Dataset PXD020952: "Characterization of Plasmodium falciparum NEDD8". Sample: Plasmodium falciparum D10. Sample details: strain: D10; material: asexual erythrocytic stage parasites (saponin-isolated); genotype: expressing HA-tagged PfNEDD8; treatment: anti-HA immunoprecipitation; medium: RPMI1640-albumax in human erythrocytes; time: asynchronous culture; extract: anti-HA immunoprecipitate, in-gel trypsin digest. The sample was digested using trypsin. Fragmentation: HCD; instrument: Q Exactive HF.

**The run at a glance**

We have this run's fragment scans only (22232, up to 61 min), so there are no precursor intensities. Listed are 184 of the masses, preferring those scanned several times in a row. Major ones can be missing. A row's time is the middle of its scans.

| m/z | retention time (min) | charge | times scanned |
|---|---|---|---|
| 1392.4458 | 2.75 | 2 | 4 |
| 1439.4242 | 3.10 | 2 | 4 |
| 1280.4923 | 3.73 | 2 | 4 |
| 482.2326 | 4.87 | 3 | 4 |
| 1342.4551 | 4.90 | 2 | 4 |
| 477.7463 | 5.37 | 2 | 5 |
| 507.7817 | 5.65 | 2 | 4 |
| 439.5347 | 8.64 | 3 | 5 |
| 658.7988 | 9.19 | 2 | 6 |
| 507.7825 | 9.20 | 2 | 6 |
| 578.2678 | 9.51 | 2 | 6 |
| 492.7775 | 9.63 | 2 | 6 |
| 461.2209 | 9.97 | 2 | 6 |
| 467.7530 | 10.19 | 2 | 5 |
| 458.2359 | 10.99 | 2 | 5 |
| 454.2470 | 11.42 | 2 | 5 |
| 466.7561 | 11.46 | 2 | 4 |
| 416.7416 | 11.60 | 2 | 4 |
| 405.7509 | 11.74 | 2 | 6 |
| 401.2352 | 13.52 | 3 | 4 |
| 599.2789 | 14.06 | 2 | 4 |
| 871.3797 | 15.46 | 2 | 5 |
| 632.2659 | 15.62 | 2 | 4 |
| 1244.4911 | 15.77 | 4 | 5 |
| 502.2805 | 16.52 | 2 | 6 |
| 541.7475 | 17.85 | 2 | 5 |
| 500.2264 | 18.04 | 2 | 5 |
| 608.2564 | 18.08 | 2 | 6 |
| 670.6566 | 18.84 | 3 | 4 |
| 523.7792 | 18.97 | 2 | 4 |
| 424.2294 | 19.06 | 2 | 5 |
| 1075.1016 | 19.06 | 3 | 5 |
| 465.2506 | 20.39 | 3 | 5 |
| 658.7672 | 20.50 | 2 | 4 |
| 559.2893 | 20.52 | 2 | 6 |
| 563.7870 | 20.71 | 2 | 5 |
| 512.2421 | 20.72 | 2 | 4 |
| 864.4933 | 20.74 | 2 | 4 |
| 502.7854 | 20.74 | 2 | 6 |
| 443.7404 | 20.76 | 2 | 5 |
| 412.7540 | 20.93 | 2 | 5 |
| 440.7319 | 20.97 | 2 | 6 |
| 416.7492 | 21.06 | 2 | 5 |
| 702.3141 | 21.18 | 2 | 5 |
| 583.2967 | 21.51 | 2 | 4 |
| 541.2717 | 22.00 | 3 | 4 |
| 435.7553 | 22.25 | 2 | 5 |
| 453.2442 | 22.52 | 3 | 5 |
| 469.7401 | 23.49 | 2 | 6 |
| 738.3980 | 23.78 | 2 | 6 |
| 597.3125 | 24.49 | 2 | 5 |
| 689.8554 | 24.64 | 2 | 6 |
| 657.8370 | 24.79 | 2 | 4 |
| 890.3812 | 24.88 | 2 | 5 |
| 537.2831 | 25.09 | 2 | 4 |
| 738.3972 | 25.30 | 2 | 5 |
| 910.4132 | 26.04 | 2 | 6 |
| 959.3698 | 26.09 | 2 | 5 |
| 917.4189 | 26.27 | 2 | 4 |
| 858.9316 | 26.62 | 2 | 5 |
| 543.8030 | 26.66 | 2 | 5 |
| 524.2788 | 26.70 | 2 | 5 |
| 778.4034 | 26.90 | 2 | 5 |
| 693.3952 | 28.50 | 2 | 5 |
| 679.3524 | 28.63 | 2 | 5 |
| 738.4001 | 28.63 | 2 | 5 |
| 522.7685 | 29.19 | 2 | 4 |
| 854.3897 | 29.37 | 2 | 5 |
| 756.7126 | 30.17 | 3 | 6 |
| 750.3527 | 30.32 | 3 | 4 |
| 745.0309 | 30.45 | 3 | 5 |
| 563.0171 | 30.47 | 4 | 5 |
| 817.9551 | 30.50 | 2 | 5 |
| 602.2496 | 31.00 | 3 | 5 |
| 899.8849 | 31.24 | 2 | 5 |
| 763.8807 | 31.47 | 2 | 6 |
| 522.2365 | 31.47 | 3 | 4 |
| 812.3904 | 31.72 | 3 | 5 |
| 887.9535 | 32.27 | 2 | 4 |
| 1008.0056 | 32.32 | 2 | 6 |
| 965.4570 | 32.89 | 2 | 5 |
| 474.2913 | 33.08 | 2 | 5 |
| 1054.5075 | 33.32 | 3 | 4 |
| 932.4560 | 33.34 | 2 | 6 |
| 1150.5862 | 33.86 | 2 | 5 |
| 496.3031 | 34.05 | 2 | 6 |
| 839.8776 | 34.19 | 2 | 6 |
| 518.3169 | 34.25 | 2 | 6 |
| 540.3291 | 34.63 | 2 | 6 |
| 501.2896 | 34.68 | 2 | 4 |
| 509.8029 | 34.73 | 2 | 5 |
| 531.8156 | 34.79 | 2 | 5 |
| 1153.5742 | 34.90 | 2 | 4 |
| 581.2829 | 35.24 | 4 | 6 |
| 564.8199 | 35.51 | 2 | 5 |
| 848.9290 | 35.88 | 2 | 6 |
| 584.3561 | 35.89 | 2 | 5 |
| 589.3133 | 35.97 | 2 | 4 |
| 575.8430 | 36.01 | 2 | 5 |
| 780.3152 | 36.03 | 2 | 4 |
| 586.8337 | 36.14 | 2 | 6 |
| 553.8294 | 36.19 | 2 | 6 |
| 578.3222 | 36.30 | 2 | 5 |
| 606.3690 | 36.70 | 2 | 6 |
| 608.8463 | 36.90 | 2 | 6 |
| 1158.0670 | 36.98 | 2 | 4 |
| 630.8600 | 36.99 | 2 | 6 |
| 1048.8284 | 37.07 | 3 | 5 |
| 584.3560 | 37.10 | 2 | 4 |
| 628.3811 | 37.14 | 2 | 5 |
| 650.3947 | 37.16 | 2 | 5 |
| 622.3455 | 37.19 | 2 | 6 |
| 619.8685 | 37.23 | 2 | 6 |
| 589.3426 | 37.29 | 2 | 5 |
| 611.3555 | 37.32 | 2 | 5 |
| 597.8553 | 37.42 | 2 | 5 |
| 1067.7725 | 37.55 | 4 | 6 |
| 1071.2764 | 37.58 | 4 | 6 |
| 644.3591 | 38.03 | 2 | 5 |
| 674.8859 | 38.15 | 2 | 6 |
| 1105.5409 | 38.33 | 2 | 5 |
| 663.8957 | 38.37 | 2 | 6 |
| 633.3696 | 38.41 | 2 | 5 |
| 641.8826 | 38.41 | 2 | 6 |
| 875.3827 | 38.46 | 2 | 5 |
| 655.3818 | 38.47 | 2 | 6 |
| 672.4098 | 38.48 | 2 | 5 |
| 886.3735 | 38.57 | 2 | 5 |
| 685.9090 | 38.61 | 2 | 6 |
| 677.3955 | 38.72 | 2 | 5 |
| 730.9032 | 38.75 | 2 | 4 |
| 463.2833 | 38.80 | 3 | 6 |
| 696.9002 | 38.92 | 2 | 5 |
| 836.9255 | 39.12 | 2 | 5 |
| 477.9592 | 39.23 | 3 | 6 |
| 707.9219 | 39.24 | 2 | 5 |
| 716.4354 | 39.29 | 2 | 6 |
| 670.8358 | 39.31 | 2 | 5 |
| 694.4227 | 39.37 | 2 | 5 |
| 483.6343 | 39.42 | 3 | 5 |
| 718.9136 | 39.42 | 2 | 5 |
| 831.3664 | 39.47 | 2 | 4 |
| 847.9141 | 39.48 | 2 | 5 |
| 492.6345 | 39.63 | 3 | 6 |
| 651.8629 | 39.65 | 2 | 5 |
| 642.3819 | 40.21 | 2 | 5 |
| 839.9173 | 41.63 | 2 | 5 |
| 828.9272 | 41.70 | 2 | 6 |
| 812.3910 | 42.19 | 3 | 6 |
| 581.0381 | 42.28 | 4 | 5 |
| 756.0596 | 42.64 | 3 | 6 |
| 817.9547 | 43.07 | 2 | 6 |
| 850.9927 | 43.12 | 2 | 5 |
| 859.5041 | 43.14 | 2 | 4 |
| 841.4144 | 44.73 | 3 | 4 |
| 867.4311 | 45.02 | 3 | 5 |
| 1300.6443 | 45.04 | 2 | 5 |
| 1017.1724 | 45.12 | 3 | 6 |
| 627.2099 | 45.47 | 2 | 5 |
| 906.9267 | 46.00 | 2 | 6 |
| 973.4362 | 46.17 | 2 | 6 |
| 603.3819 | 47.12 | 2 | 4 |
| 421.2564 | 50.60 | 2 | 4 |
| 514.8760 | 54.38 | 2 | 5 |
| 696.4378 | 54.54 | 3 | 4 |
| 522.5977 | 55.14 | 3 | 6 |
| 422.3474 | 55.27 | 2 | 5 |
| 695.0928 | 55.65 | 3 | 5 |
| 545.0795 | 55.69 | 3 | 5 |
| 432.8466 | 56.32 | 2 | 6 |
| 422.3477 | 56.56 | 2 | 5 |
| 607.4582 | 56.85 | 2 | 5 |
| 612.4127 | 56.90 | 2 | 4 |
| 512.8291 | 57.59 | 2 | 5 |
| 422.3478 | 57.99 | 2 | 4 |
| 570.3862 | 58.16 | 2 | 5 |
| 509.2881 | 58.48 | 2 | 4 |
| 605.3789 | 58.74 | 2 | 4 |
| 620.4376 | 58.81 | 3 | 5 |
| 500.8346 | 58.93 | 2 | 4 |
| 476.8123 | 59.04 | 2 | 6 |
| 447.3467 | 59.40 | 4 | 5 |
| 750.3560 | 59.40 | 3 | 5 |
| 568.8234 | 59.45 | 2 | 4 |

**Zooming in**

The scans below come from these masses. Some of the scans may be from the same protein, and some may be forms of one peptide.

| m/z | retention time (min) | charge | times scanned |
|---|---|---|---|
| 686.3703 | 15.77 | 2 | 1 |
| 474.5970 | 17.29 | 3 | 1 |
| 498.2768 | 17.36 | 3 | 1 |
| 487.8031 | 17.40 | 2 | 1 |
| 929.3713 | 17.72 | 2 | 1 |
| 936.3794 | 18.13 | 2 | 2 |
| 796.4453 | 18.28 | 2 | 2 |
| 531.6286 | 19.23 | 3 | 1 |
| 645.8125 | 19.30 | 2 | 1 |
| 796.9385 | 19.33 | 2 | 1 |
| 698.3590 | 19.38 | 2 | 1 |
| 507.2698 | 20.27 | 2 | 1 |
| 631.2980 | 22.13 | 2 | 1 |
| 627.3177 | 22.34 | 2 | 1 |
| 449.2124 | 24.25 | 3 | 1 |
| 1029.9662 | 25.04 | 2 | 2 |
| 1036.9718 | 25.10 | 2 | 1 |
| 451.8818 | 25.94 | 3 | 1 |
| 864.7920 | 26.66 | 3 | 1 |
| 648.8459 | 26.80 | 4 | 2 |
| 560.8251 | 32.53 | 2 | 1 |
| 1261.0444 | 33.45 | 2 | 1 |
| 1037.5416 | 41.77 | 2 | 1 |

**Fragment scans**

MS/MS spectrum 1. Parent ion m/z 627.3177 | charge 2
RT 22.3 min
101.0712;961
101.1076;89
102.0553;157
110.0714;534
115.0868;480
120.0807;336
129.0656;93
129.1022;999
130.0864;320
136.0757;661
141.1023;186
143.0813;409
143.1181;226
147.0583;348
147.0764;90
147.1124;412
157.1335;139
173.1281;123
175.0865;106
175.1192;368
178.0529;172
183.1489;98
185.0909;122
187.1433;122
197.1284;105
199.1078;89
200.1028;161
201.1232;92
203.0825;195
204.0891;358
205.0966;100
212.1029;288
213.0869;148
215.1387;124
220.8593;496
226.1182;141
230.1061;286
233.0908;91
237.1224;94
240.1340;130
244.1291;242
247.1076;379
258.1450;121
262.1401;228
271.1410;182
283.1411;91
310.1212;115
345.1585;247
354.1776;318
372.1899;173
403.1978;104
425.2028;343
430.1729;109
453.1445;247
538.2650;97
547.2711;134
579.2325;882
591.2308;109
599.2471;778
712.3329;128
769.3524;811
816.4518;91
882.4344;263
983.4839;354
Top candidate: AAQTIGIC(+71.04)YDK, 90%
Protein: 60S ribosomal protein L13 (PF3D7_0814000, Q8IAX6)
Fragment ions:
y1	147.1124
y2	262.1401
y3	425.2028
y4	599.2471
y5	712.3329
y6	769.3524
y7	882.4344
y8	983.4839
b2	143.0813
b3	271.1410
b4	372.1899
y1-H2O	129.1022
y1-NH3	130.0864
y2-H2O	244.1291
y9-H2O++	547.2711
b4-H2O	354.1776
a2	115.0868
int GIC(+71.04)	345.1585
int C(+71.04)YD	453.1445
Imm-Q	101.0712
Imm-K	101.1076
Imm-Y	136.0757

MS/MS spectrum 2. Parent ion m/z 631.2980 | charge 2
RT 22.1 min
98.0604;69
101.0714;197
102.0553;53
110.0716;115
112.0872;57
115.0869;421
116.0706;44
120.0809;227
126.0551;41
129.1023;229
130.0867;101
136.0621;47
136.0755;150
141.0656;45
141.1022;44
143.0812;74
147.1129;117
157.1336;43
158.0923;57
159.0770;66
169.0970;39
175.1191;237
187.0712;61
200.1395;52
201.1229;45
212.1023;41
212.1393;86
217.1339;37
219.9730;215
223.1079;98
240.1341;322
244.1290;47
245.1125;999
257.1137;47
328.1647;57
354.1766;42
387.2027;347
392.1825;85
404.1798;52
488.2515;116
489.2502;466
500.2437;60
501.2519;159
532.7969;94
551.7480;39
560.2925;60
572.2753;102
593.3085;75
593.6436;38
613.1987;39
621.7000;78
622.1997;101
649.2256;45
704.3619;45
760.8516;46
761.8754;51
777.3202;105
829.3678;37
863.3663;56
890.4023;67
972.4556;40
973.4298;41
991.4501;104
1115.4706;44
Compared with scan 1, the neutral mass is about 7.96 Da heavier. Shared peaks include scan 1's b2 and y1. Shifted by that mass: that scan's y6 to 777.3202, y7 to 890.4023, y8 to 991.4501.
Top candidate: AAQTIGIC(+57.02)YDK, carrying a sodium ion in place of a proton (+21.982 Da) at an undetermined site, 75%
Protein: 60S ribosomal protein L13 (PF3D7_0814000, Q8IAX6), if the peptide is right
Fragment ions:
y1	147.1129
y6	777.3202
y7	890.4023
y8	991.4501
b2	143.0812
b10	1115.4706
y1-H2O	129.1023
y1-NH3	130.0867
y9-NH3++	551.7480
b4-H2O	354.1766
a2	115.0869
Imm-Q	101.0714
Imm-Y	136.0755

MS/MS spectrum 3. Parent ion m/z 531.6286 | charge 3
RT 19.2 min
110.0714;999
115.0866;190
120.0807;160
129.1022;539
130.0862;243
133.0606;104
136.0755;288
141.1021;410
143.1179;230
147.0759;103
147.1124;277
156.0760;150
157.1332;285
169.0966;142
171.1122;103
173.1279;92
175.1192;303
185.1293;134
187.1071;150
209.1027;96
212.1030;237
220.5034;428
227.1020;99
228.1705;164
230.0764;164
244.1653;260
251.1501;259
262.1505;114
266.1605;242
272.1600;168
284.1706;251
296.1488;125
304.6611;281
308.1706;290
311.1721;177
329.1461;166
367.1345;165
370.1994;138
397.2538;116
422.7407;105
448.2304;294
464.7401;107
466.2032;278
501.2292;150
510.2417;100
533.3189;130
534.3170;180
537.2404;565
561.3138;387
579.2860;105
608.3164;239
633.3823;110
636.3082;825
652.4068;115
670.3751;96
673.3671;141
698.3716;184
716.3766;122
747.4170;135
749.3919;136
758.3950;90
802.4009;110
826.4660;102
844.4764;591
Top candidate: VAHNN(+0.98)VLPNVHLHK, 80%; VAHN(+0.98)NVLPNVHLHK, 20%
Protein: 60S ribosomal protein L13 (PF3D7_0814000, Q8IAX6)
Fragment ions under the best match:
y1	147.1124
y2	284.1706
y3	397.2538
y4	534.3170
y5	633.3823
y6	747.4170
y7	844.4764
y7++	422.7407
b2	171.1122
b3	308.1706
b5	537.2404
b6	636.3082
b7	749.3919
y1-H2O	129.1022
y1-NH3	130.0862
y2-H2O	266.1605
a2	143.1179
a6	608.3164
int PNV	311.1721
int NN(+0.98)V	329.1461
int HNN(+0.98)	367.1345
int PNVH	448.2304
int HNN(+0.98)V	466.2032
int PNVHL	561.3138
int PNVHLH	698.3716
Imm-H	110.0714

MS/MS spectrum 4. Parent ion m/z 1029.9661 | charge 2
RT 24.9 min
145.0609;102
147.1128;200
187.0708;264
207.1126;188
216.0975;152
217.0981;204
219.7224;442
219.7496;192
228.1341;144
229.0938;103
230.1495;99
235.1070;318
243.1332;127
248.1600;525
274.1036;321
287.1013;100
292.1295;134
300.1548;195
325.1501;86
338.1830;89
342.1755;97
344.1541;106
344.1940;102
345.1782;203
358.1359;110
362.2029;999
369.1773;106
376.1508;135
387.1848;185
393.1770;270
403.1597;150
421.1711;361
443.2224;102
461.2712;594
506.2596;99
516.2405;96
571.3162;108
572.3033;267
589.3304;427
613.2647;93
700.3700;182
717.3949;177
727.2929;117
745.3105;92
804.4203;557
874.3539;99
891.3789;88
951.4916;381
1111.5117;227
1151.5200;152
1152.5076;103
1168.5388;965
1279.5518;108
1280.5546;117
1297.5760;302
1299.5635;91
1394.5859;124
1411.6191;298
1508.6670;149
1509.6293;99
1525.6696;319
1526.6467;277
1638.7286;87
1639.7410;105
Top candidate: FSGELNNEGC(+57.02)FSQQVNTK, 99%
Protein: Alpha-2-macroglobulin (A2M, Q7SIH1, Bos taurus), a common contaminant
Fragment ions:
y1	147.1128
y2	248.1600
y3	362.2029
y4	461.2712
y5	589.3304
y6	717.3949
y7	804.4203
y8	951.4916
y9	1111.5117
y10	1168.5388
y11	1297.5760
y12	1411.6191
y13	1525.6696
b2	235.1070
b3	292.1295
b4	421.1711
b8	891.3789
y2-H2O	230.1495
y3-H2O	344.1940
y3-NH3	345.1782
y5-H2O	571.3162
y5-NH3	572.3033
y10-NH3	1151.5200
y11-NH3	1280.5546
y12-NH3	1394.5859
b2-H2O	217.0981
b4-H2O	403.1597
b5-H2O	516.2405
b7-NH3	745.3105
b8-NH3	874.3539
a2	207.1126
a4	393.1770
int SG	145.0609
int GE	187.0708
int SQ	216.0975
int LN	228.1341
int NN	229.0938
int EL	243.1332
int SGE	274.1036
int GEL	300.1548
int LNN	342.1755
int SQQ	344.1541
int NNE	358.1359
int SGEL	387.1848
int SQQV	443.2224

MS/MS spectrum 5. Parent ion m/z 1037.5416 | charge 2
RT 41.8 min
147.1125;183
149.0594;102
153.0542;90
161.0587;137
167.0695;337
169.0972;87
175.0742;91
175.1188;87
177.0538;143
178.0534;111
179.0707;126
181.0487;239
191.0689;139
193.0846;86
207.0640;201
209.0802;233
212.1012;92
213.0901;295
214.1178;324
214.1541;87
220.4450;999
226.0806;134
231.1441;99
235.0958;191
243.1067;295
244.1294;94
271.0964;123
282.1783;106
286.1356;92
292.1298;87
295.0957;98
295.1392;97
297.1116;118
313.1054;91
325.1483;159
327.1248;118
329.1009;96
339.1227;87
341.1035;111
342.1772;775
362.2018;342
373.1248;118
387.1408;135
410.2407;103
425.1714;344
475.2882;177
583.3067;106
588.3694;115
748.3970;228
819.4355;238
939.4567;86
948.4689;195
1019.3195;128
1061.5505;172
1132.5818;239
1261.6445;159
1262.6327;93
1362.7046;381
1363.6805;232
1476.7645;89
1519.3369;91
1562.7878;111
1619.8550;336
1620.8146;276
Top candidate: VNQIGSITEAIEAC(+57.02)LLSQK, 99%
Protein: Enolase (ENO, Q27727)
Fragment ions:
y1	147.1125
y3	362.2018
y4	475.2882
y5	588.3694
y6	748.3970
y7	819.4355
y8	948.4689
y9	1061.5505
y10	1132.5818
y11	1261.6445
y12	1362.7046
y14	1562.7878
y15	1619.8550
b2	214.1178
b3	342.1772
b3-NH3	325.1483

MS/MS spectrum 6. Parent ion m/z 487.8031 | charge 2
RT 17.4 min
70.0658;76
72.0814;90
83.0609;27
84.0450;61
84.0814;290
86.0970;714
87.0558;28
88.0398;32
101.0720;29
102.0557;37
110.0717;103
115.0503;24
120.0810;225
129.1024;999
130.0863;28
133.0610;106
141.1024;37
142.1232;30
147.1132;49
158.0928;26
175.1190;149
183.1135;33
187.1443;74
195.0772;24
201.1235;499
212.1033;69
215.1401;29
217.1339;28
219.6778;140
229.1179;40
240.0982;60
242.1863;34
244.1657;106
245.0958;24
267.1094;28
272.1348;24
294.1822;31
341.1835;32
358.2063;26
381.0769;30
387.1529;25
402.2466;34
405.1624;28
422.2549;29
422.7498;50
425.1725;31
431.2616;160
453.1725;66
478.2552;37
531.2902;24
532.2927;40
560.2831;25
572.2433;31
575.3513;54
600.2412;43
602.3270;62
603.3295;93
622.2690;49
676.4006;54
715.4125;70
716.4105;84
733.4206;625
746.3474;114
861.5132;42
Top candidate: IKGTSLSIR, 85%
Protein: Alpha-2-macroglobulin (A2M, Q7SIH1, Bos taurus), a common contaminant
Fragment ions:
y1	175.1190
y5	575.3513
y6	676.4006
y7	733.4206
y8	861.5132
y8++	431.2616
b2	242.1863
y1-NH3	158.0928
y3-NH3	358.2063
y7-H2O	715.4125
y8-H2O++	422.2549
y8-NH3++	422.7498
Imm-K-NH3	84.0814
Imm-L/I	86.0970

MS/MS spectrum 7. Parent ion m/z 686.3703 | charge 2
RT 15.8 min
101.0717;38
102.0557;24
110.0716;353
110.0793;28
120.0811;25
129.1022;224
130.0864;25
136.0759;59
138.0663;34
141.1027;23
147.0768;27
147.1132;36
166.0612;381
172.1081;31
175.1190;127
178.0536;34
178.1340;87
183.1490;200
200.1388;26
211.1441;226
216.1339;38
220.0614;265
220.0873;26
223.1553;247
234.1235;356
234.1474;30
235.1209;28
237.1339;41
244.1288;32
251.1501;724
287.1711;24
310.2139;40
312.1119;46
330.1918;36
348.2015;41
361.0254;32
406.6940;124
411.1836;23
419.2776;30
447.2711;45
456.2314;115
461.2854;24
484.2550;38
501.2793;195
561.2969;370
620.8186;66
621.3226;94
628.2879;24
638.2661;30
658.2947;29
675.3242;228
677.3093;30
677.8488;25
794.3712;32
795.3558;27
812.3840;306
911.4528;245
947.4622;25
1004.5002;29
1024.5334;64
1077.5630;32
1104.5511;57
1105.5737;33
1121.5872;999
Top candidate: LHPIVHC(+71.04)PTQR, 90%
Protein: 60S ribosomal protein L13 (PF3D7_0814000, Q8IAX6)
Fragment ions:
y1	175.1190
y4	501.2793
y5	675.3242
y6	812.3840
y6++	406.6940
y7	911.4528
y7++	456.2314
y8	1024.5334
y9	1121.5872
y9++	561.2969
b2	251.1501
b3	348.2015
b4	461.2854
y4-NH3	484.2550
y5-NH3	658.2947
y6-H2O	794.3712
y6-NH3	795.3558
y9-NH3	1104.5511
y10-H2O++	620.8186
b3-H2O	330.1918
a2	223.1553
prec-NH3++	677.8488
int PI-CO	183.1490
int PI	211.1441
int HP	235.1209
int VH	237.1339
int PIV	310.2139
int HC(+71.04)	312.1119
int VHC(+71.04)	411.1836
int HPIV	447.2711
Imm-Q	101.0717
Imm-H	110.0716
y10-H2O++ M+1	621.3226

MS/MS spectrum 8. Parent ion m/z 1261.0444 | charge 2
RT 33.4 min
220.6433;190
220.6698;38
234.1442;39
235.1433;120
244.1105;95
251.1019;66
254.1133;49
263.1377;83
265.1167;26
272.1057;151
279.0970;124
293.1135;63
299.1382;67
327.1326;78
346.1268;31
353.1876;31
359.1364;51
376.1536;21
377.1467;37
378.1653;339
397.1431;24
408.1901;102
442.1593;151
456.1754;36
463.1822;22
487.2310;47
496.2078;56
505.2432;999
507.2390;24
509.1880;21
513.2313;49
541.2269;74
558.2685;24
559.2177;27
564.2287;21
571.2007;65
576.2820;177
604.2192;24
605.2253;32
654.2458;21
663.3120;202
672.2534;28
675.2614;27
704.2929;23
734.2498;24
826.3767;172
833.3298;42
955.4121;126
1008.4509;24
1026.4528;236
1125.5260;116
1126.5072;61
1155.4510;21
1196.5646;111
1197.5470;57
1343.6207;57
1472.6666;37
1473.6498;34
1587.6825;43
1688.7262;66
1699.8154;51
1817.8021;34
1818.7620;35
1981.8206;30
Top candidate: VYDYYETDEFAVAEYSAPC(+71.04)SK, 90%
Protein: Alpha-2-macroglobulin (A2M, Q7SIH1, Bos taurus), a common contaminant
Fragment ions:
y2	234.1442
y3	408.1901
y4	505.2432
y5	576.2820
y6	663.3120
y7	826.3767
y8	955.4121
y9	1026.4528
y10	1125.5260
y11	1196.5646
y12	1343.6207
y13	1472.6666
y14	1587.6825
y15	1688.7262
y16	1817.8021
b2	263.1377
b3	378.1653
b4	541.2269
b5	704.2929
b6	833.3298
y4-H2O	487.2310
y5-H2O	558.2685
y9-H2O	1008.4509
a2	235.1433
a4	513.2313
int PC(+71.04)-CO	244.1105
int YS	251.1019
int YE-CO	265.1167
int PC(+71.04)	272.1057
int YD	279.0970
int YE	293.1135
int YY-CO	299.1382
int YY	327.1326
int PC(+71.04)S	359.1364
int YDY	442.1593
int YYE	456.1754
int DEFA	463.1822
int YETD	509.1880
int DYYE	571.2007
int YDYY	605.2253

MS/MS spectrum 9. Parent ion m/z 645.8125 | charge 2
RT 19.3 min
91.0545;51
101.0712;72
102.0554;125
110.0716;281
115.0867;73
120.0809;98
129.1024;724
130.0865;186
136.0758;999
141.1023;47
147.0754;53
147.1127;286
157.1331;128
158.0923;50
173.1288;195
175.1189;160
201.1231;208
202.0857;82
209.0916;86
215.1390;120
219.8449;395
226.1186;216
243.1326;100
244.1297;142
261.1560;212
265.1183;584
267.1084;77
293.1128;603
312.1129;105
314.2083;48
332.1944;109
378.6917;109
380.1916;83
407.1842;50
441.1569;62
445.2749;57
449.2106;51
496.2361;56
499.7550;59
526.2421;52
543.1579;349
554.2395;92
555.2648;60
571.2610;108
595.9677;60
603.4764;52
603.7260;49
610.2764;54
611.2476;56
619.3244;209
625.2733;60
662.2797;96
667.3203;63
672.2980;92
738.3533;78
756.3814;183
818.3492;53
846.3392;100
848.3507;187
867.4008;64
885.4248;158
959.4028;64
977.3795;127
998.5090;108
Top candidate: YEIEHC(+71.04)LANK, 90%
Protein: Alpha-2-macroglobulin (A2M, Q7SIH1, Bos taurus), a common contaminant
Fragment ions:
y1	147.1127
y2	261.1560
y3	332.1944
y4	445.2749
y5	619.3244
y6	756.3814
y6++	378.6917
y7	885.4248
y8	998.5090
y8++	499.7550
b2	293.1128
b5	672.2980
b6	846.3392
y1-H2O	129.1024
y1-NH3	130.0865
y2-NH3	244.1297
a2	265.1183
a6	818.3492
int EI-CO	215.1390
int EI	243.1326
int EH	267.1084
int HC(+71.04)	312.1129
int IEH	380.1916
int EHC(+71.04)	441.1569
int HC(+71.04)LA	496.2361
int IEHC(+71.04)	554.2395
Imm-E	102.0554
Imm-H	110.0716
Imm-Y	136.0758

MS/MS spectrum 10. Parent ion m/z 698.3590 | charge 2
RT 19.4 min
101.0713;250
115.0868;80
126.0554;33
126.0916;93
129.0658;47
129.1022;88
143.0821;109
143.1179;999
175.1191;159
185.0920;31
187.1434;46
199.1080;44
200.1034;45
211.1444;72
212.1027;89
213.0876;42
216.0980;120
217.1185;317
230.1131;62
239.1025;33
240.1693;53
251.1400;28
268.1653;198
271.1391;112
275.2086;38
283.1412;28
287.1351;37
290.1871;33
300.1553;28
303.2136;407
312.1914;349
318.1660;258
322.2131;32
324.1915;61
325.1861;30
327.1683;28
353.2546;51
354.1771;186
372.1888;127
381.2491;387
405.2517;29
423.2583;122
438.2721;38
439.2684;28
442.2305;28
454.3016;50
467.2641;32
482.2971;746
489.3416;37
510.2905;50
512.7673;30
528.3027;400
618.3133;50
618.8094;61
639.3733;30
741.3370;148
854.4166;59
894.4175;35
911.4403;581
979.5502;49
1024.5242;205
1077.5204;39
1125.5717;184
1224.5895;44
Compared with scan 1, this peptide measures about 142.08 Da heavier. Recurring here: that scan's b2, b3 and b4. Shifted by that mass: that scan's y4 to 741.3370 (y5 here), y5 to 854.4166 (y6 here), y6 to 911.4403 (y7 here), y7 to 1024.5242 (y8 here), y8 to 1125.5717 (y9 here).
Top candidate: AAQTIGIC(+57.02)YDKR, 99%
Protein: 60S ribosomal protein L13 (PF3D7_0814000, Q8IAX6)
Fragment ions:
y1	175.1191
y2	303.2136
y5	741.3370
y6	854.4166
y7	911.4403
y8	1024.5242
y8++	512.7673
y9	1125.5717
b2	143.0821
b3	271.1391
b4	372.1888
y7-NH3	894.4175
y10-H2O++	618.3133
y10-NH3++	618.8094
b4-H2O	354.1771
b5-H2O	467.2641
a2	115.0868
Imm-Q	101.0713

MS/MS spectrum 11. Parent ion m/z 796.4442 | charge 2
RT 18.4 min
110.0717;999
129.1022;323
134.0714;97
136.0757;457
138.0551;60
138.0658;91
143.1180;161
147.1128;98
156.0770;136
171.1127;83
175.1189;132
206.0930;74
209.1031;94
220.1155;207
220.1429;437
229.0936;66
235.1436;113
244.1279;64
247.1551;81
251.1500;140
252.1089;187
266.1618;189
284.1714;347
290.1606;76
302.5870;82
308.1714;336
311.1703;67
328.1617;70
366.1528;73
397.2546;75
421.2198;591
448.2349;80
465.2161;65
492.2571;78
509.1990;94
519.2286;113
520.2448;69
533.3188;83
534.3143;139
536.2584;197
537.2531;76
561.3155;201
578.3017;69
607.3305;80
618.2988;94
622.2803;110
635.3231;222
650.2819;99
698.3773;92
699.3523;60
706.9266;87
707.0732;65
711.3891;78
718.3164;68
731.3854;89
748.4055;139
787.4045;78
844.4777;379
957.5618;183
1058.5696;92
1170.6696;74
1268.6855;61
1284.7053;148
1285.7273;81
Top candidate: VAHNNVLPNVHLHK, 99%
Protein: 60S ribosomal protein L13 (PF3D7_0814000, Q8IAX6)
Fragment ions:
y1	147.1128
y2	284.1714
y3	397.2546
y4	534.3143
y7	844.4777
y8	957.5618
y10	1170.6696
y11	1284.7053
y12++	711.3891
b2	171.1127
b3	308.1714
b5	536.2584
b6	635.3231
b7	748.4055
b10	1058.5696
y1-H2O	129.1022
y2-H2O	266.1618
b3-H2O	290.1606
b5-NH3	519.2286
b6-NH3	618.2988
b7-NH3	731.3854
a2	143.1180
a6	607.3305
int AH	209.1031
int NN	229.0936
int HL	251.1500
int HN	252.1089
int PNV	311.1703
int NNV	328.1617
int HNN	366.1528
int HNNV	465.2161
int PNVHL	561.3155
int PNVHLH	698.3773
Imm-H	110.0717

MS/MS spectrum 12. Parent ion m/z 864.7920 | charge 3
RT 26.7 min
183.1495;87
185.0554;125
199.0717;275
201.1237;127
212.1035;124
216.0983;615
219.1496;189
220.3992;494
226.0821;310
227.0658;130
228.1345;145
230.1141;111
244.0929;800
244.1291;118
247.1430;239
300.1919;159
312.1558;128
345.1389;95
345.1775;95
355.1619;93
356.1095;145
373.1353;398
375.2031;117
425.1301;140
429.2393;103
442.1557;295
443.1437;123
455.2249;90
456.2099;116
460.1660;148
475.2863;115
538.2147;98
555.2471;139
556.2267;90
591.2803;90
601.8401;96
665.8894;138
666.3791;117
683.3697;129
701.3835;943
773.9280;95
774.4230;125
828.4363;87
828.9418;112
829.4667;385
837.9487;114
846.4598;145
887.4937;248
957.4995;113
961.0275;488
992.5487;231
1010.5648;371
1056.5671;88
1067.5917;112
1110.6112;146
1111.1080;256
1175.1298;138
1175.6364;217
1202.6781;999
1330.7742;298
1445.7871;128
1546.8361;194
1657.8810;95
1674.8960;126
Top candidate: NEESLVFVQTDKPIYKPEQTVK, 99%
Protein: Alpha-2-macroglobulin (A2M, Q7SIH1, Bos taurus), a common contaminant
Fragment ions:
y4	475.2863
y6	701.3835
y7	829.4667
y8	992.5487
y10	1202.6781
y10++	601.8401
y11	1330.7742
y11++	665.8894
y12	1445.7871
y13	1546.8361
y13++	773.9280
y14	1674.8960
y14++	837.9487
y15++	887.4937
y16++	961.0275
y17++	1010.5648
y19++	1110.6112
y20++	1175.1298
b2	244.0929
b3	373.1353
b4	460.1660
y6-H2O	683.3697
y14-NH3	1657.8810
y14-H2O++	828.9418
b2-H2O	226.0821
b2-NH3	227.0658
b3-NH3	356.1095
b4-H2O	442.1557
b4-NH3	443.1437
b5-H2O	555.2471
b5-NH3	556.2267
a2	216.0983
a3	345.1389
int SL	201.1237
int QT-H2O	212.1035
int VF-CO	219.1496
int VQ	228.1345
int QT	230.1141
int DK	244.1291
int VF	247.1430
int SLV	300.1919
int TDK	345.1775
int PEQ	355.1619
int FVQ	375.2031
int PEQT	456.2099
y13++ M+1	774.4230
y19++ M+1	1111.1080
y20++ M+1	1175.6364

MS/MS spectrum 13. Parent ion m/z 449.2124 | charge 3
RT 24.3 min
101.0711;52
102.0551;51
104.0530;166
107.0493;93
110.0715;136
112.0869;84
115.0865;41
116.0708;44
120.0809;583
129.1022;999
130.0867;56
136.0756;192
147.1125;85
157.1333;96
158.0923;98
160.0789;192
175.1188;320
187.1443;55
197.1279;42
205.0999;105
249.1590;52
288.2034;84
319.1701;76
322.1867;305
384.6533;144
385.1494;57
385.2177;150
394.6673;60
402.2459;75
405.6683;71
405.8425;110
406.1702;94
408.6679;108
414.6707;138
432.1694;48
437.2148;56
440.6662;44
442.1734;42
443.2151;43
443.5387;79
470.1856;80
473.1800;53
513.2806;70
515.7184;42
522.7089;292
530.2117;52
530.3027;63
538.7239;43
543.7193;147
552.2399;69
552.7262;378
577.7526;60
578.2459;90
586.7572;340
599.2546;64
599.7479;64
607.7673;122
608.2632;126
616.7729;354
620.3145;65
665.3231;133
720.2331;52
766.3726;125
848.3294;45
Top candidate: IKFEMEQNLR and a calcium ion in place of two protons (+37.947 Da), position not fixed by the fragments, 90%
Fragment ions:
y1	175.1188
y2	288.2034
y3	402.2459
y4	530.3027
y8++	552.7262
y9++	616.7729
b6++	408.6679
y1-NH3	158.0923
y3-NH3	385.2177
y4-NH3	513.2806
y7-H2O++	470.1856
y8-H2O++	543.7193
y9-H2O++	607.7673
y9-NH3++	608.2632
b9-NH3++	577.7526
prec-NH3+++	443.5387
Imm-Q	101.0711
Imm-E	102.0551
Imm-M	104.0530
Imm-R-NH3	112.0869
Imm-F	120.0809

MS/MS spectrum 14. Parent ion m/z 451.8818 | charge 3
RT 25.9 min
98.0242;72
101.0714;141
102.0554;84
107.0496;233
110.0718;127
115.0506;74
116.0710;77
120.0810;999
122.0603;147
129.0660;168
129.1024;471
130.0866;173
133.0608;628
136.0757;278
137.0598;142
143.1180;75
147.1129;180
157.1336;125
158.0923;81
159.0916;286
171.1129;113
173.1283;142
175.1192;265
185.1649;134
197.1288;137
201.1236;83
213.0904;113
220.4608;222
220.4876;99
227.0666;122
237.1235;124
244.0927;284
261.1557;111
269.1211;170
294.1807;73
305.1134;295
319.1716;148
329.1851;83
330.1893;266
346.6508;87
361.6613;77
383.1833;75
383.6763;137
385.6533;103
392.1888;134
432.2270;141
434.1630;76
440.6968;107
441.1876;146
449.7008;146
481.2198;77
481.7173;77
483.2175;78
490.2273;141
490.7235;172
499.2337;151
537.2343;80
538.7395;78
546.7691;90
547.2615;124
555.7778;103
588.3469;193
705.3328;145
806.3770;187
Top candidate: DQIVDLTVGNNK, carrying a calcium ion in place of two protons (+37.947 Da) at an undetermined site, 90%
Fragment ions:
y1	147.1129
y2	261.1557
y8++	449.7008
y9++	499.2337
y10++	555.7778
b2	244.0927
y1-H2O	129.1024
y1-NH3	130.0866
y8-H2O++	440.6968
y8-NH3++	441.1876
y9-H2O++	490.2273
y9-NH3++	490.7235
y10-H2O++	546.7691
y10-NH3++	547.2615
b2-NH3	227.0666
a3	329.1851
Imm-Q	101.0714

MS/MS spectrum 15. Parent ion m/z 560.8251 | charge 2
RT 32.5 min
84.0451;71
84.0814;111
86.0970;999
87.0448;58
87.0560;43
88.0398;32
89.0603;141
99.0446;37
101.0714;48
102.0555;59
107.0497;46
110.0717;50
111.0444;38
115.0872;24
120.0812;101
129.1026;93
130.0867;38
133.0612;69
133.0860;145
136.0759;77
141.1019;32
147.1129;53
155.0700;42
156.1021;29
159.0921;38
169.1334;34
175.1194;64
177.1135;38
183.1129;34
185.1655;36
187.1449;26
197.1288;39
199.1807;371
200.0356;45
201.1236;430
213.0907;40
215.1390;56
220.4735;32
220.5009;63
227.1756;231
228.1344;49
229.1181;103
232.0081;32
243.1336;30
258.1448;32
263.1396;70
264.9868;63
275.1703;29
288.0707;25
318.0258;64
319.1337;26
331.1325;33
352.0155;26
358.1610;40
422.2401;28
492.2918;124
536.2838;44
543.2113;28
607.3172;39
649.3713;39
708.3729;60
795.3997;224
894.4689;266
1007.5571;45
Top candidate: ILVSTDLFGR, 99%
Protein: RNA helicase (A7U5W6)
Fragment ions:
y1	175.1194
y4	492.2918
y5	607.3172
y6	708.3729
y7	795.3997
y8	894.4689
y9	1007.5571
b2	227.1756
a2	199.1807
int DL-CO	201.1236
int DL	229.1181
Imm-L/I	86.0970
Imm-D	88.0398
Imm-F	120.0812

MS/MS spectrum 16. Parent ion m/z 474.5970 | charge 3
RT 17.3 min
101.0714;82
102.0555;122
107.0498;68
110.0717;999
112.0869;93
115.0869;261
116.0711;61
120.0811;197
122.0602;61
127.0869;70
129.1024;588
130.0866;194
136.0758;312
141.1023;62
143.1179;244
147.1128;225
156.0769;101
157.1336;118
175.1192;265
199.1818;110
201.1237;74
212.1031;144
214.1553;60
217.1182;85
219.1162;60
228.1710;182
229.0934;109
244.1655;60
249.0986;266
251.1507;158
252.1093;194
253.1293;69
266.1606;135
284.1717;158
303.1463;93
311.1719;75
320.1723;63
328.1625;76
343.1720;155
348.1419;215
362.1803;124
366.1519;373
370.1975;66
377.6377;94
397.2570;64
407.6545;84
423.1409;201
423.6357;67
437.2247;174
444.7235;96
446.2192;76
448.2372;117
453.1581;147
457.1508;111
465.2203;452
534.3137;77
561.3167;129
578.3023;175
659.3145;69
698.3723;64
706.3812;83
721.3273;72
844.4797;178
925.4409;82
Against scan 11, this peptide measures about 170.10 Da lighter. Shared peaks include scan 11's y1, y2, y3, y4 and y7. Moved by the same mass: that scan's b5 to 366.1519 (b3 here), b6 to 465.2203 (b4 here), b7 to 578.3023 (b5 here).
Top candidate: HNNVLPNVHLHK, 99%
Protein: 60S ribosomal protein L13 (PF3D7_0814000, Q8IAX6)
Fragment ions:
y1	147.1128
y2	284.1717
y3	397.2570
y4	534.3137
y7	844.4797
b2	252.1093
b3	366.1519
b4	465.2203
b5	578.3023
y1-H2O	129.1024
y1-NH3	130.0866
y2-H2O	266.1606
b3-H2O	348.1419
a4	437.2247
int PNV	311.1719
int NNV	328.1625
int PNVHL	561.3167
int PNVHLH	698.3723
Imm-H	110.0717

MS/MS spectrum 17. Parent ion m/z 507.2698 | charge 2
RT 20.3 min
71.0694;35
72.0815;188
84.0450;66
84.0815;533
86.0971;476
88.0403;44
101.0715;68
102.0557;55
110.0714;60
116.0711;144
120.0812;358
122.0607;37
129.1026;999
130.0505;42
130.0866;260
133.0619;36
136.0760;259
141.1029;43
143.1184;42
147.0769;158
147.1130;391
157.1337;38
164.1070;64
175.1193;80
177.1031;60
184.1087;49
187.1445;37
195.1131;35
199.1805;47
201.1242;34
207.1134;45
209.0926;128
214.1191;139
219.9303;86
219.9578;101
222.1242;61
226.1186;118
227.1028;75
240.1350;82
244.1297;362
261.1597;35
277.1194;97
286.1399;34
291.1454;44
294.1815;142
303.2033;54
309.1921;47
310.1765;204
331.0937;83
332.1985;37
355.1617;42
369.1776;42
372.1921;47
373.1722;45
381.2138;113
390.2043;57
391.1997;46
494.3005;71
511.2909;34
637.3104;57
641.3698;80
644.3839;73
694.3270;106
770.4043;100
Top candidate: DKEFLAYK, 99%
Protein: 60S ribosomal protein L13 (PF3D7_0814000, Q8IAX6)
Fragment ions:
y1	147.1130
y2	310.1765
y3	381.2138
y4	494.3005
y5	641.3698
y6	770.4043
b2	244.1297
b3	373.1722
y1-H2O	129.1026
y1-NH3	130.0866
b2-H2O	226.1186
b2-NH3	227.1028
b3-H2O	355.1617
a1	88.0403
int FLA	332.1985
int EFL-H2O	372.1921
int EFL	390.2043
Imm-E-H2O	84.0450
Imm-K-NH3	84.0815
Imm-L/I	86.0971
Imm-E	102.0557
Imm-F	120.0812
Imm-Y	136.0760

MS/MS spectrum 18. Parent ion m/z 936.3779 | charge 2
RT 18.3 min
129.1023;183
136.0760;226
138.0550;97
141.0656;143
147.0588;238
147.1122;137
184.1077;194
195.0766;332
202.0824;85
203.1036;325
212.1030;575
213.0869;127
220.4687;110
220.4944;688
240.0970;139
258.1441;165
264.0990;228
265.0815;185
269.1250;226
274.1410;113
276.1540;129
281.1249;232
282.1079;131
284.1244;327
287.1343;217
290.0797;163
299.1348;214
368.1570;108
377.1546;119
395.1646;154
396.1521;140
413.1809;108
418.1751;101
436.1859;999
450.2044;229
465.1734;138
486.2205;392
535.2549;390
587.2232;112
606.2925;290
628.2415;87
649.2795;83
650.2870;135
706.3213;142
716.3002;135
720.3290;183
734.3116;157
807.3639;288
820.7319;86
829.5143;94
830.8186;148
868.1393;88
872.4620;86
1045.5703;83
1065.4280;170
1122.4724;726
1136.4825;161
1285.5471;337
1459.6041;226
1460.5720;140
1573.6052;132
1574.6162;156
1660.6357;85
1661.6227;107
Top candidate: NPSNC(+71.04)YGEESNAVC(+57.02)EK, 90%
Protein: Alpha-2-macroglobulin (A2M, Q7SIH1, Bos taurus), a common contaminant
Fragment ions:
y1	147.1122
y2	276.1540
y3	436.1859
y4	535.2549
y5	606.2925
y6	720.3290
y7	807.3639
y10	1122.4724
y11	1285.5471
y12	1459.6041
y13	1573.6052
y14	1660.6357
y14++	830.8186
b2	212.1030
b3	299.1348
b4	413.1809
b5	587.2232
y1-H2O	129.1023
y2-H2O	258.1441
y3-H2O	418.1751
b2-NH3	195.0766
b3-H2O	281.1249
b3-NH3	282.1079
b4-H2O	395.1646
b4-NH3	396.1521
a2	184.1077
int SN	202.0824
int C(+57.02)E	290.0797
Imm-Y	136.0760
y13 M+1	1574.6162

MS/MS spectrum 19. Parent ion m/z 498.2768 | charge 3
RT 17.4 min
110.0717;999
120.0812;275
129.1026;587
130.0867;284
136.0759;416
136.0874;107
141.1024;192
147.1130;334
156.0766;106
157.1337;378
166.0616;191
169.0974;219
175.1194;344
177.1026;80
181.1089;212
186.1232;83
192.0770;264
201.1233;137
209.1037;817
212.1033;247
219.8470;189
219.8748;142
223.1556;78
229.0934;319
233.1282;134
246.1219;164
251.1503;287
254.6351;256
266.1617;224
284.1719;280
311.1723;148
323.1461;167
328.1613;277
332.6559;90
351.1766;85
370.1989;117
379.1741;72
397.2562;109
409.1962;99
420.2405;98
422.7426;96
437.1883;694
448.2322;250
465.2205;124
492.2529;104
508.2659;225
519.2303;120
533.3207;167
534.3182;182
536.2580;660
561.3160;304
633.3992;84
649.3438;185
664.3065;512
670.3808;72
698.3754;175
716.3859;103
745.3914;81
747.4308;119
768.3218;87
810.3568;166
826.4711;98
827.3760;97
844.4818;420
Compared with scan 16, the neutral mass is about 71.04 Da heavier. Shared peaks include that scan's y1, y2, y3, y4 and y7. Shifted by that mass: scan 16's b2 to 323.1461 (b3 here), b3 to 437.1883 (b4 here), b4 to 536.2580 (b5 here), b5 to 649.3438 (b6 here).
Top candidate: AHNNVLPNVHLHK, 99%
Protein: 60S ribosomal protein L13 (PF3D7_0814000, Q8IAX6)
Fragment ions:
y1	147.1130
y2	284.1719
y3	397.2562
y4	534.3182
y6	747.4308
y7	844.4818
y7++	422.7426
b2	209.1037
b3	323.1461
b4	437.1883
b5	536.2580
b6	649.3438
y1-H2O	129.1026
y1-NH3	130.0867
y2-H2O	266.1617
b5-NH3	519.2303
a2	181.1089
a4	409.1962
a5	508.2659
int PNV	311.1723
int NNV	328.1613
int NVH	351.1766
int PNVH	448.2322
int HNNV	465.2205
int PNVHL	561.3160
int PNVHLH	698.3754
Imm-H	110.0717

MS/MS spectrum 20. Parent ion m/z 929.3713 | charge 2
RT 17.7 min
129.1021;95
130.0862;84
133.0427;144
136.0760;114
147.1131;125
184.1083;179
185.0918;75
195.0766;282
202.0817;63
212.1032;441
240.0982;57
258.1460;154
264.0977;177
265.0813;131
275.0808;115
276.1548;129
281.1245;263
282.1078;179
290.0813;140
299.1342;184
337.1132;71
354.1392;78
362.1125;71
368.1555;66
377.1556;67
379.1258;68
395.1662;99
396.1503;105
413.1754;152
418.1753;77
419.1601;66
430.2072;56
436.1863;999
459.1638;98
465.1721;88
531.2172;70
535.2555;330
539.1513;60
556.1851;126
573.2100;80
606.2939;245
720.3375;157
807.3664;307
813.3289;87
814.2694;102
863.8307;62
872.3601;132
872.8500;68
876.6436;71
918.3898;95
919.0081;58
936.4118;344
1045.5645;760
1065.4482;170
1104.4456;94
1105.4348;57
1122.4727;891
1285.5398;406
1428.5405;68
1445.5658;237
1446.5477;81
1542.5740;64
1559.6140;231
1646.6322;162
Compared with scan 18, this peptide measures about 14.01 Da lighter. Shared peaks include that scan's y2, y3, y4, y5, y6, y7, y10 and y11. Moved by the same mass: that scan's b5 to 573.2100, y12 to 1445.5658, y13 to 1559.6140, y14 to 1646.6322.
Top candidate: NPSNC(+57.02)YGEESNAVC(+57.02)EK, 99%
Protein: Alpha-2-macroglobulin (A2M, Q7SIH1, Bos taurus), a common contaminant
Fragment ions:
y1	147.1131
y2	276.1548
y3	436.1863
y4	535.2555
y5	606.2939
y6	720.3375
y7	807.3664
y8	936.4118
y9	1065.4482
y10	1122.4727
y11	1285.5398
y12	1445.5658
y13	1559.6140
y14	1646.6322
y15++	872.3601
b2	212.1032
b3	299.1342
b4	413.1754
b5	573.2100
y1-H2O	129.1021
y1-NH3	130.0862
y2-H2O	258.1460
y3-H2O	418.1753
y3-NH3	419.1601
y8-H2O	918.3898
y10-NH3	1105.4348
y12-NH3	1428.5405
y13-NH3	1542.5740
y15-NH3++	863.8307
b2-NH3	195.0766
b3-H2O	281.1245
b3-NH3	282.1078
b4-H2O	395.1662
b4-NH3	396.1503
b5-NH3	556.1851
a2	184.1083
int PS	185.0918
int SN	202.0817
int NC(+57.02)	275.0808
int C(+57.02)E	290.0813
int SNC(+57.02)	362.1125
int PSNC(+57.02)	459.1638
Imm-C(cam)	133.0427
Imm-Y	136.0760

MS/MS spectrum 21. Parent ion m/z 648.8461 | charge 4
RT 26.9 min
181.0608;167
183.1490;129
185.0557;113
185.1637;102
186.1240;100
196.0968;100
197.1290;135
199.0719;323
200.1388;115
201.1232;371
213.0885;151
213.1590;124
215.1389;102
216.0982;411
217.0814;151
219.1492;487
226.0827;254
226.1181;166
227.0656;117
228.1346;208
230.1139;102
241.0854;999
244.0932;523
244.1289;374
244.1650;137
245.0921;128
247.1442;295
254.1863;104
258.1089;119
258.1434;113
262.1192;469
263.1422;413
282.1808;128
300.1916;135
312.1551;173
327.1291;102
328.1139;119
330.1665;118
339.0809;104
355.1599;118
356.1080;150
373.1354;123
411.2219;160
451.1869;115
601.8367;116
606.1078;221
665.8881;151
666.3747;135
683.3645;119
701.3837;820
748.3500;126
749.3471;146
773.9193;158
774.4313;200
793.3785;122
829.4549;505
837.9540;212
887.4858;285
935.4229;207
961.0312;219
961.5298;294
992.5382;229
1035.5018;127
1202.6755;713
The same neutral mass as scan 12, at another charge and at about the same time. Recurring here: that scan's y8, y10, y10++, y11++, y13++, y14++, y15++ and y16++.
Top candidate: NEESLVFVQTDKPIYKPEQTVK, 90%
Protein: Alpha-2-macroglobulin (A2M, Q7SIH1, Bos taurus), a common contaminant
Fragment ions:
y6	701.3837
y8	992.5382
y10	1202.6755
y10++	601.8367
y11++	665.8881
y13++	773.9193
y14++	837.9540
y15++	887.4858
y16++	961.0312
b2	244.0932
b3	373.1354
y6-H2O	683.3645
y14-NH3++	829.4549
b2-H2O	226.0827
b2-NH3	227.0656
b3-NH3	356.1080
a2	216.0982
int SLV-H2O	282.1808
int SLV	300.1916
int ESL-H2O	312.1551
int ESL	330.1665
int PEQ	355.1599
y16++ M+1	961.5298

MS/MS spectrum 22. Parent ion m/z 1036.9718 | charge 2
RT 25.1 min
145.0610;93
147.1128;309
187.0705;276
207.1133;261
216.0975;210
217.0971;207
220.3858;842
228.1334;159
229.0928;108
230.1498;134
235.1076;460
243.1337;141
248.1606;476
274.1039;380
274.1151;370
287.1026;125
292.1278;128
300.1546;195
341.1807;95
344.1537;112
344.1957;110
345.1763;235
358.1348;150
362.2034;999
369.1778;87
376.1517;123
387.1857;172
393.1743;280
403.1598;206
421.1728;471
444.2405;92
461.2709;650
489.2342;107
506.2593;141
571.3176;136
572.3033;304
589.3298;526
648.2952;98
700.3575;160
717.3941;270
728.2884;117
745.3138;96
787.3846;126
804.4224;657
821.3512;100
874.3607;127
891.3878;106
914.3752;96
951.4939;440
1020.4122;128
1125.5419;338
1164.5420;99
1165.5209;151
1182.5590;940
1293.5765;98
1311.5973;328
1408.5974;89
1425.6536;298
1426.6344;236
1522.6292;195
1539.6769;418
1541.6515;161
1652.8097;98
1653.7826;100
Compared with scan 4, the neutral mass is about 14.01 Da heavier. The peaks in common include scan 4's y1, y2, y3, y4, y5, y6, y7 and y8. Shifted by that mass: that scan's y9 to 1125.5419, y10 to 1182.5590, y11 to 1311.5973, y12 to 1425.6536, y13 to 1539.6769.
Top candidate: FSGELNNEGC(+71.04)FSQQVNTK, 90%
Protein: Alpha-2-macroglobulin (A2M, Q7SIH1, Bos taurus), a common contaminant
Fragment ions:
y1	147.1128
y2	248.1606
y3	362.2034
y4	461.2709
y5	589.3298
y6	717.3941
y7	804.4224
y8	951.4939
y9	1125.5419
y10	1182.5590
y11	1311.5973
y12	1425.6536
y13	1539.6769
b2	235.1076
b3	292.1278
b4	421.1728
b6	648.2952
b8	891.3878
y2-H2O	230.1498
y3-H2O	344.1957
y3-NH3	345.1763
y4-NH3	444.2405
y5-H2O	571.3176
y5-NH3	572.3033
y6-NH3	700.3575
y7-NH3	787.3846
y10-H2O	1164.5420
y10-NH3	1165.5209
y11-H2O	1293.5765
y12-NH3	1408.5974
b2-H2O	217.0971
b3-H2O	274.1151
b4-H2O	403.1598
b7-NH3	745.3138
b8-NH3	874.3607
a2	207.1133
a4	393.1743
int SG	145.0610
int GE	187.0705
int SQ	216.0975
int LN	228.1334
int NN	229.0928
int EL	243.1337
int SGE	274.1039
int GEL	300.1546
int SQQ	344.1537
int NNE	358.1348
int SGEL	387.1857

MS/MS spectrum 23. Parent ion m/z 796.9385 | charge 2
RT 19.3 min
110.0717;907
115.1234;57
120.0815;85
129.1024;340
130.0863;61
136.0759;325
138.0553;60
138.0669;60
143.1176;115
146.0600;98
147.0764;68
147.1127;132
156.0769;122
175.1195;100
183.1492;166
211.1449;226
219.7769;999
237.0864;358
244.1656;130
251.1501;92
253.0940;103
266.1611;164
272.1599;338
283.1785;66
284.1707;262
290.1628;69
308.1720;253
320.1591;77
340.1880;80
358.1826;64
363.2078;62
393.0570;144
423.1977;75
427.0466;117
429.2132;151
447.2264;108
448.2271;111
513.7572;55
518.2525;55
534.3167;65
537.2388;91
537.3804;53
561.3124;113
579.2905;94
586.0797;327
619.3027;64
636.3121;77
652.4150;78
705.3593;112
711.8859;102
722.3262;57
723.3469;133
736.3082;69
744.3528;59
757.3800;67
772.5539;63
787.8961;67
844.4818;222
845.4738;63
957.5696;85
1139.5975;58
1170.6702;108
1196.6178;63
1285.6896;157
Against scan 11, this peptide measures about 0.99 Da heavier. Recurring here: that scan's b3, y1, y2, y4, y7, y8 and y10. Moved by the same mass, divided by the ion's charge: that scan's b5 to 537.2388, b6 to 636.3121, y11 to 1285.6896, y12++ to 711.8859.
Top candidate: VAHN(+0.98)NVLPNVHLHK, 99%
Protein: 60S ribosomal protein L13 (PF3D7_0814000, Q8IAX6)
Fragment ions:
y1	147.1127
y2	284.1707
y4	534.3167
y7	844.4818
y8	957.5696
y10	1170.6702
y11	1285.6896
y12++	711.8859
b3	308.1720
b4	423.1977
b5	537.2388
b6	636.3121
b11	1196.6178
y1-H2O	129.1024
y1-NH3	130.0863
y2-H2O	266.1611
b3-H2O	290.1628
a2	143.1176
int PNVH	448.2271
int PNVHL	561.3124
Imm-H	110.0717

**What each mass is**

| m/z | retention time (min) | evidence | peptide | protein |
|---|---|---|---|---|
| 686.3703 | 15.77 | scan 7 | LHPIVHC(+71.04)PTQR | 60S ribosomal protein L13 (Q8IAX6) |
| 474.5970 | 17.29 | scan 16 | HNNVLPNVHLHK | 60S ribosomal protein L13 (Q8IAX6) |
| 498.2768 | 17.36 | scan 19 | AHNNVLPNVHLHK | 60S ribosomal protein L13 (Q8IAX6) |
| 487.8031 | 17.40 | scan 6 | IKGTSLSIR | A2M of Bos taurus, a contaminant |
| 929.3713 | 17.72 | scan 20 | NPSNC(+57.02)YGEESNAVC(+57.02)EK | A2M of Bos taurus, a contaminant |
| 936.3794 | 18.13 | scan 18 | NPSNC(+71.04)YGEESNAVC(+57.02)EK | A2M of Bos taurus, a contaminant |
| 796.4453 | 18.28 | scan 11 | VAHNNVLPNVHLHK | 60S ribosomal protein L13 (Q8IAX6) |
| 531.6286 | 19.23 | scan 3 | VAHNN(+0.98)VLPNVHLHK (site uncertain) | 60S ribosomal protein L13 (Q8IAX6) |
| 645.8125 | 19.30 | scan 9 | YEIEHC(+71.04)LANK | A2M of Bos taurus, a contaminant |
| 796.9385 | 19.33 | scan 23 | VAHN(+0.98)NVLPNVHLHK | 60S ribosomal protein L13 (Q8IAX6) |
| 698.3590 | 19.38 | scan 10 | AAQTIGIC(+57.02)YDKR | 60S ribosomal protein L13 (Q8IAX6) |
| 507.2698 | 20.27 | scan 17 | DKEFLAYK | 60S ribosomal protein L13 (Q8IAX6) |
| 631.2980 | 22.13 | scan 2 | AAQTIGIC(+57.02)YDK plus a sodium ion in place of a proton (+21.982 Da), site not determined (uncertain) | 60S ribosomal protein L13 (Q8IAX6), if the peptide is right |
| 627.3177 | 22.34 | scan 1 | AAQTIGIC(+71.04)YDK | 60S ribosomal protein L13 (Q8IAX6) |
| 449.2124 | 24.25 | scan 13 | IKFEMEQNLR plus a calcium ion in place of two protons (+37.947 Da), site not determined | - |
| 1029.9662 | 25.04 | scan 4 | FSGELNNEGC(+57.02)FSQQVNTK | A2M of Bos taurus, a contaminant |
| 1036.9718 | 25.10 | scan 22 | FSGELNNEGC(+71.04)FSQQVNTK | A2M of Bos taurus, a contaminant |
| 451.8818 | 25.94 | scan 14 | DQIVDLTVGNNK with a calcium ion in place of two protons (+37.947 Da); the site is not settled | - |
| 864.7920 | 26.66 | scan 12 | NEESLVFVQTDKPIYKPEQTVK | A2M of Bos taurus, a contaminant |
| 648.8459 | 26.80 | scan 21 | NEESLVFVQTDKPIYKPEQTVK | A2M of Bos taurus, a contaminant |
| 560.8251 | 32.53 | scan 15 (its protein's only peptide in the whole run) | ILVSTDLFGR | RNA helicase (A7U5W6) (rests on one peptide) |
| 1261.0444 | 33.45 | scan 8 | VYDYYETDEFAVAEYSAPC(+71.04)SK | A2M of Bos taurus, a contaminant |
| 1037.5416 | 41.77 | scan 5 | VNQIGSITEAIEAC(+57.02)LLSQK | ENO |

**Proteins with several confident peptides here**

- Scans 1, 3, 7, 10, 11, 16, 17, 19 and 23: 7 peptides of 60S ribosomal protein L13 (PF3D7_0814000, Q8IAX6). These scans cover residues 2-15, 53-63, 88-99 and 180-187 of its 215 residues. Scan 2 may belong here too.
- Scans 4, 6, 8, 9, 12, 18, 20, 21 and 22: 6 peptides of Alpha-2-macroglobulin (A2M, Q7SIH1, Bos taurus), a common contaminant. These scans cover residues 124-145, 274-307, 414-422, 558-567 and 1485-1505 of its 1510 residues.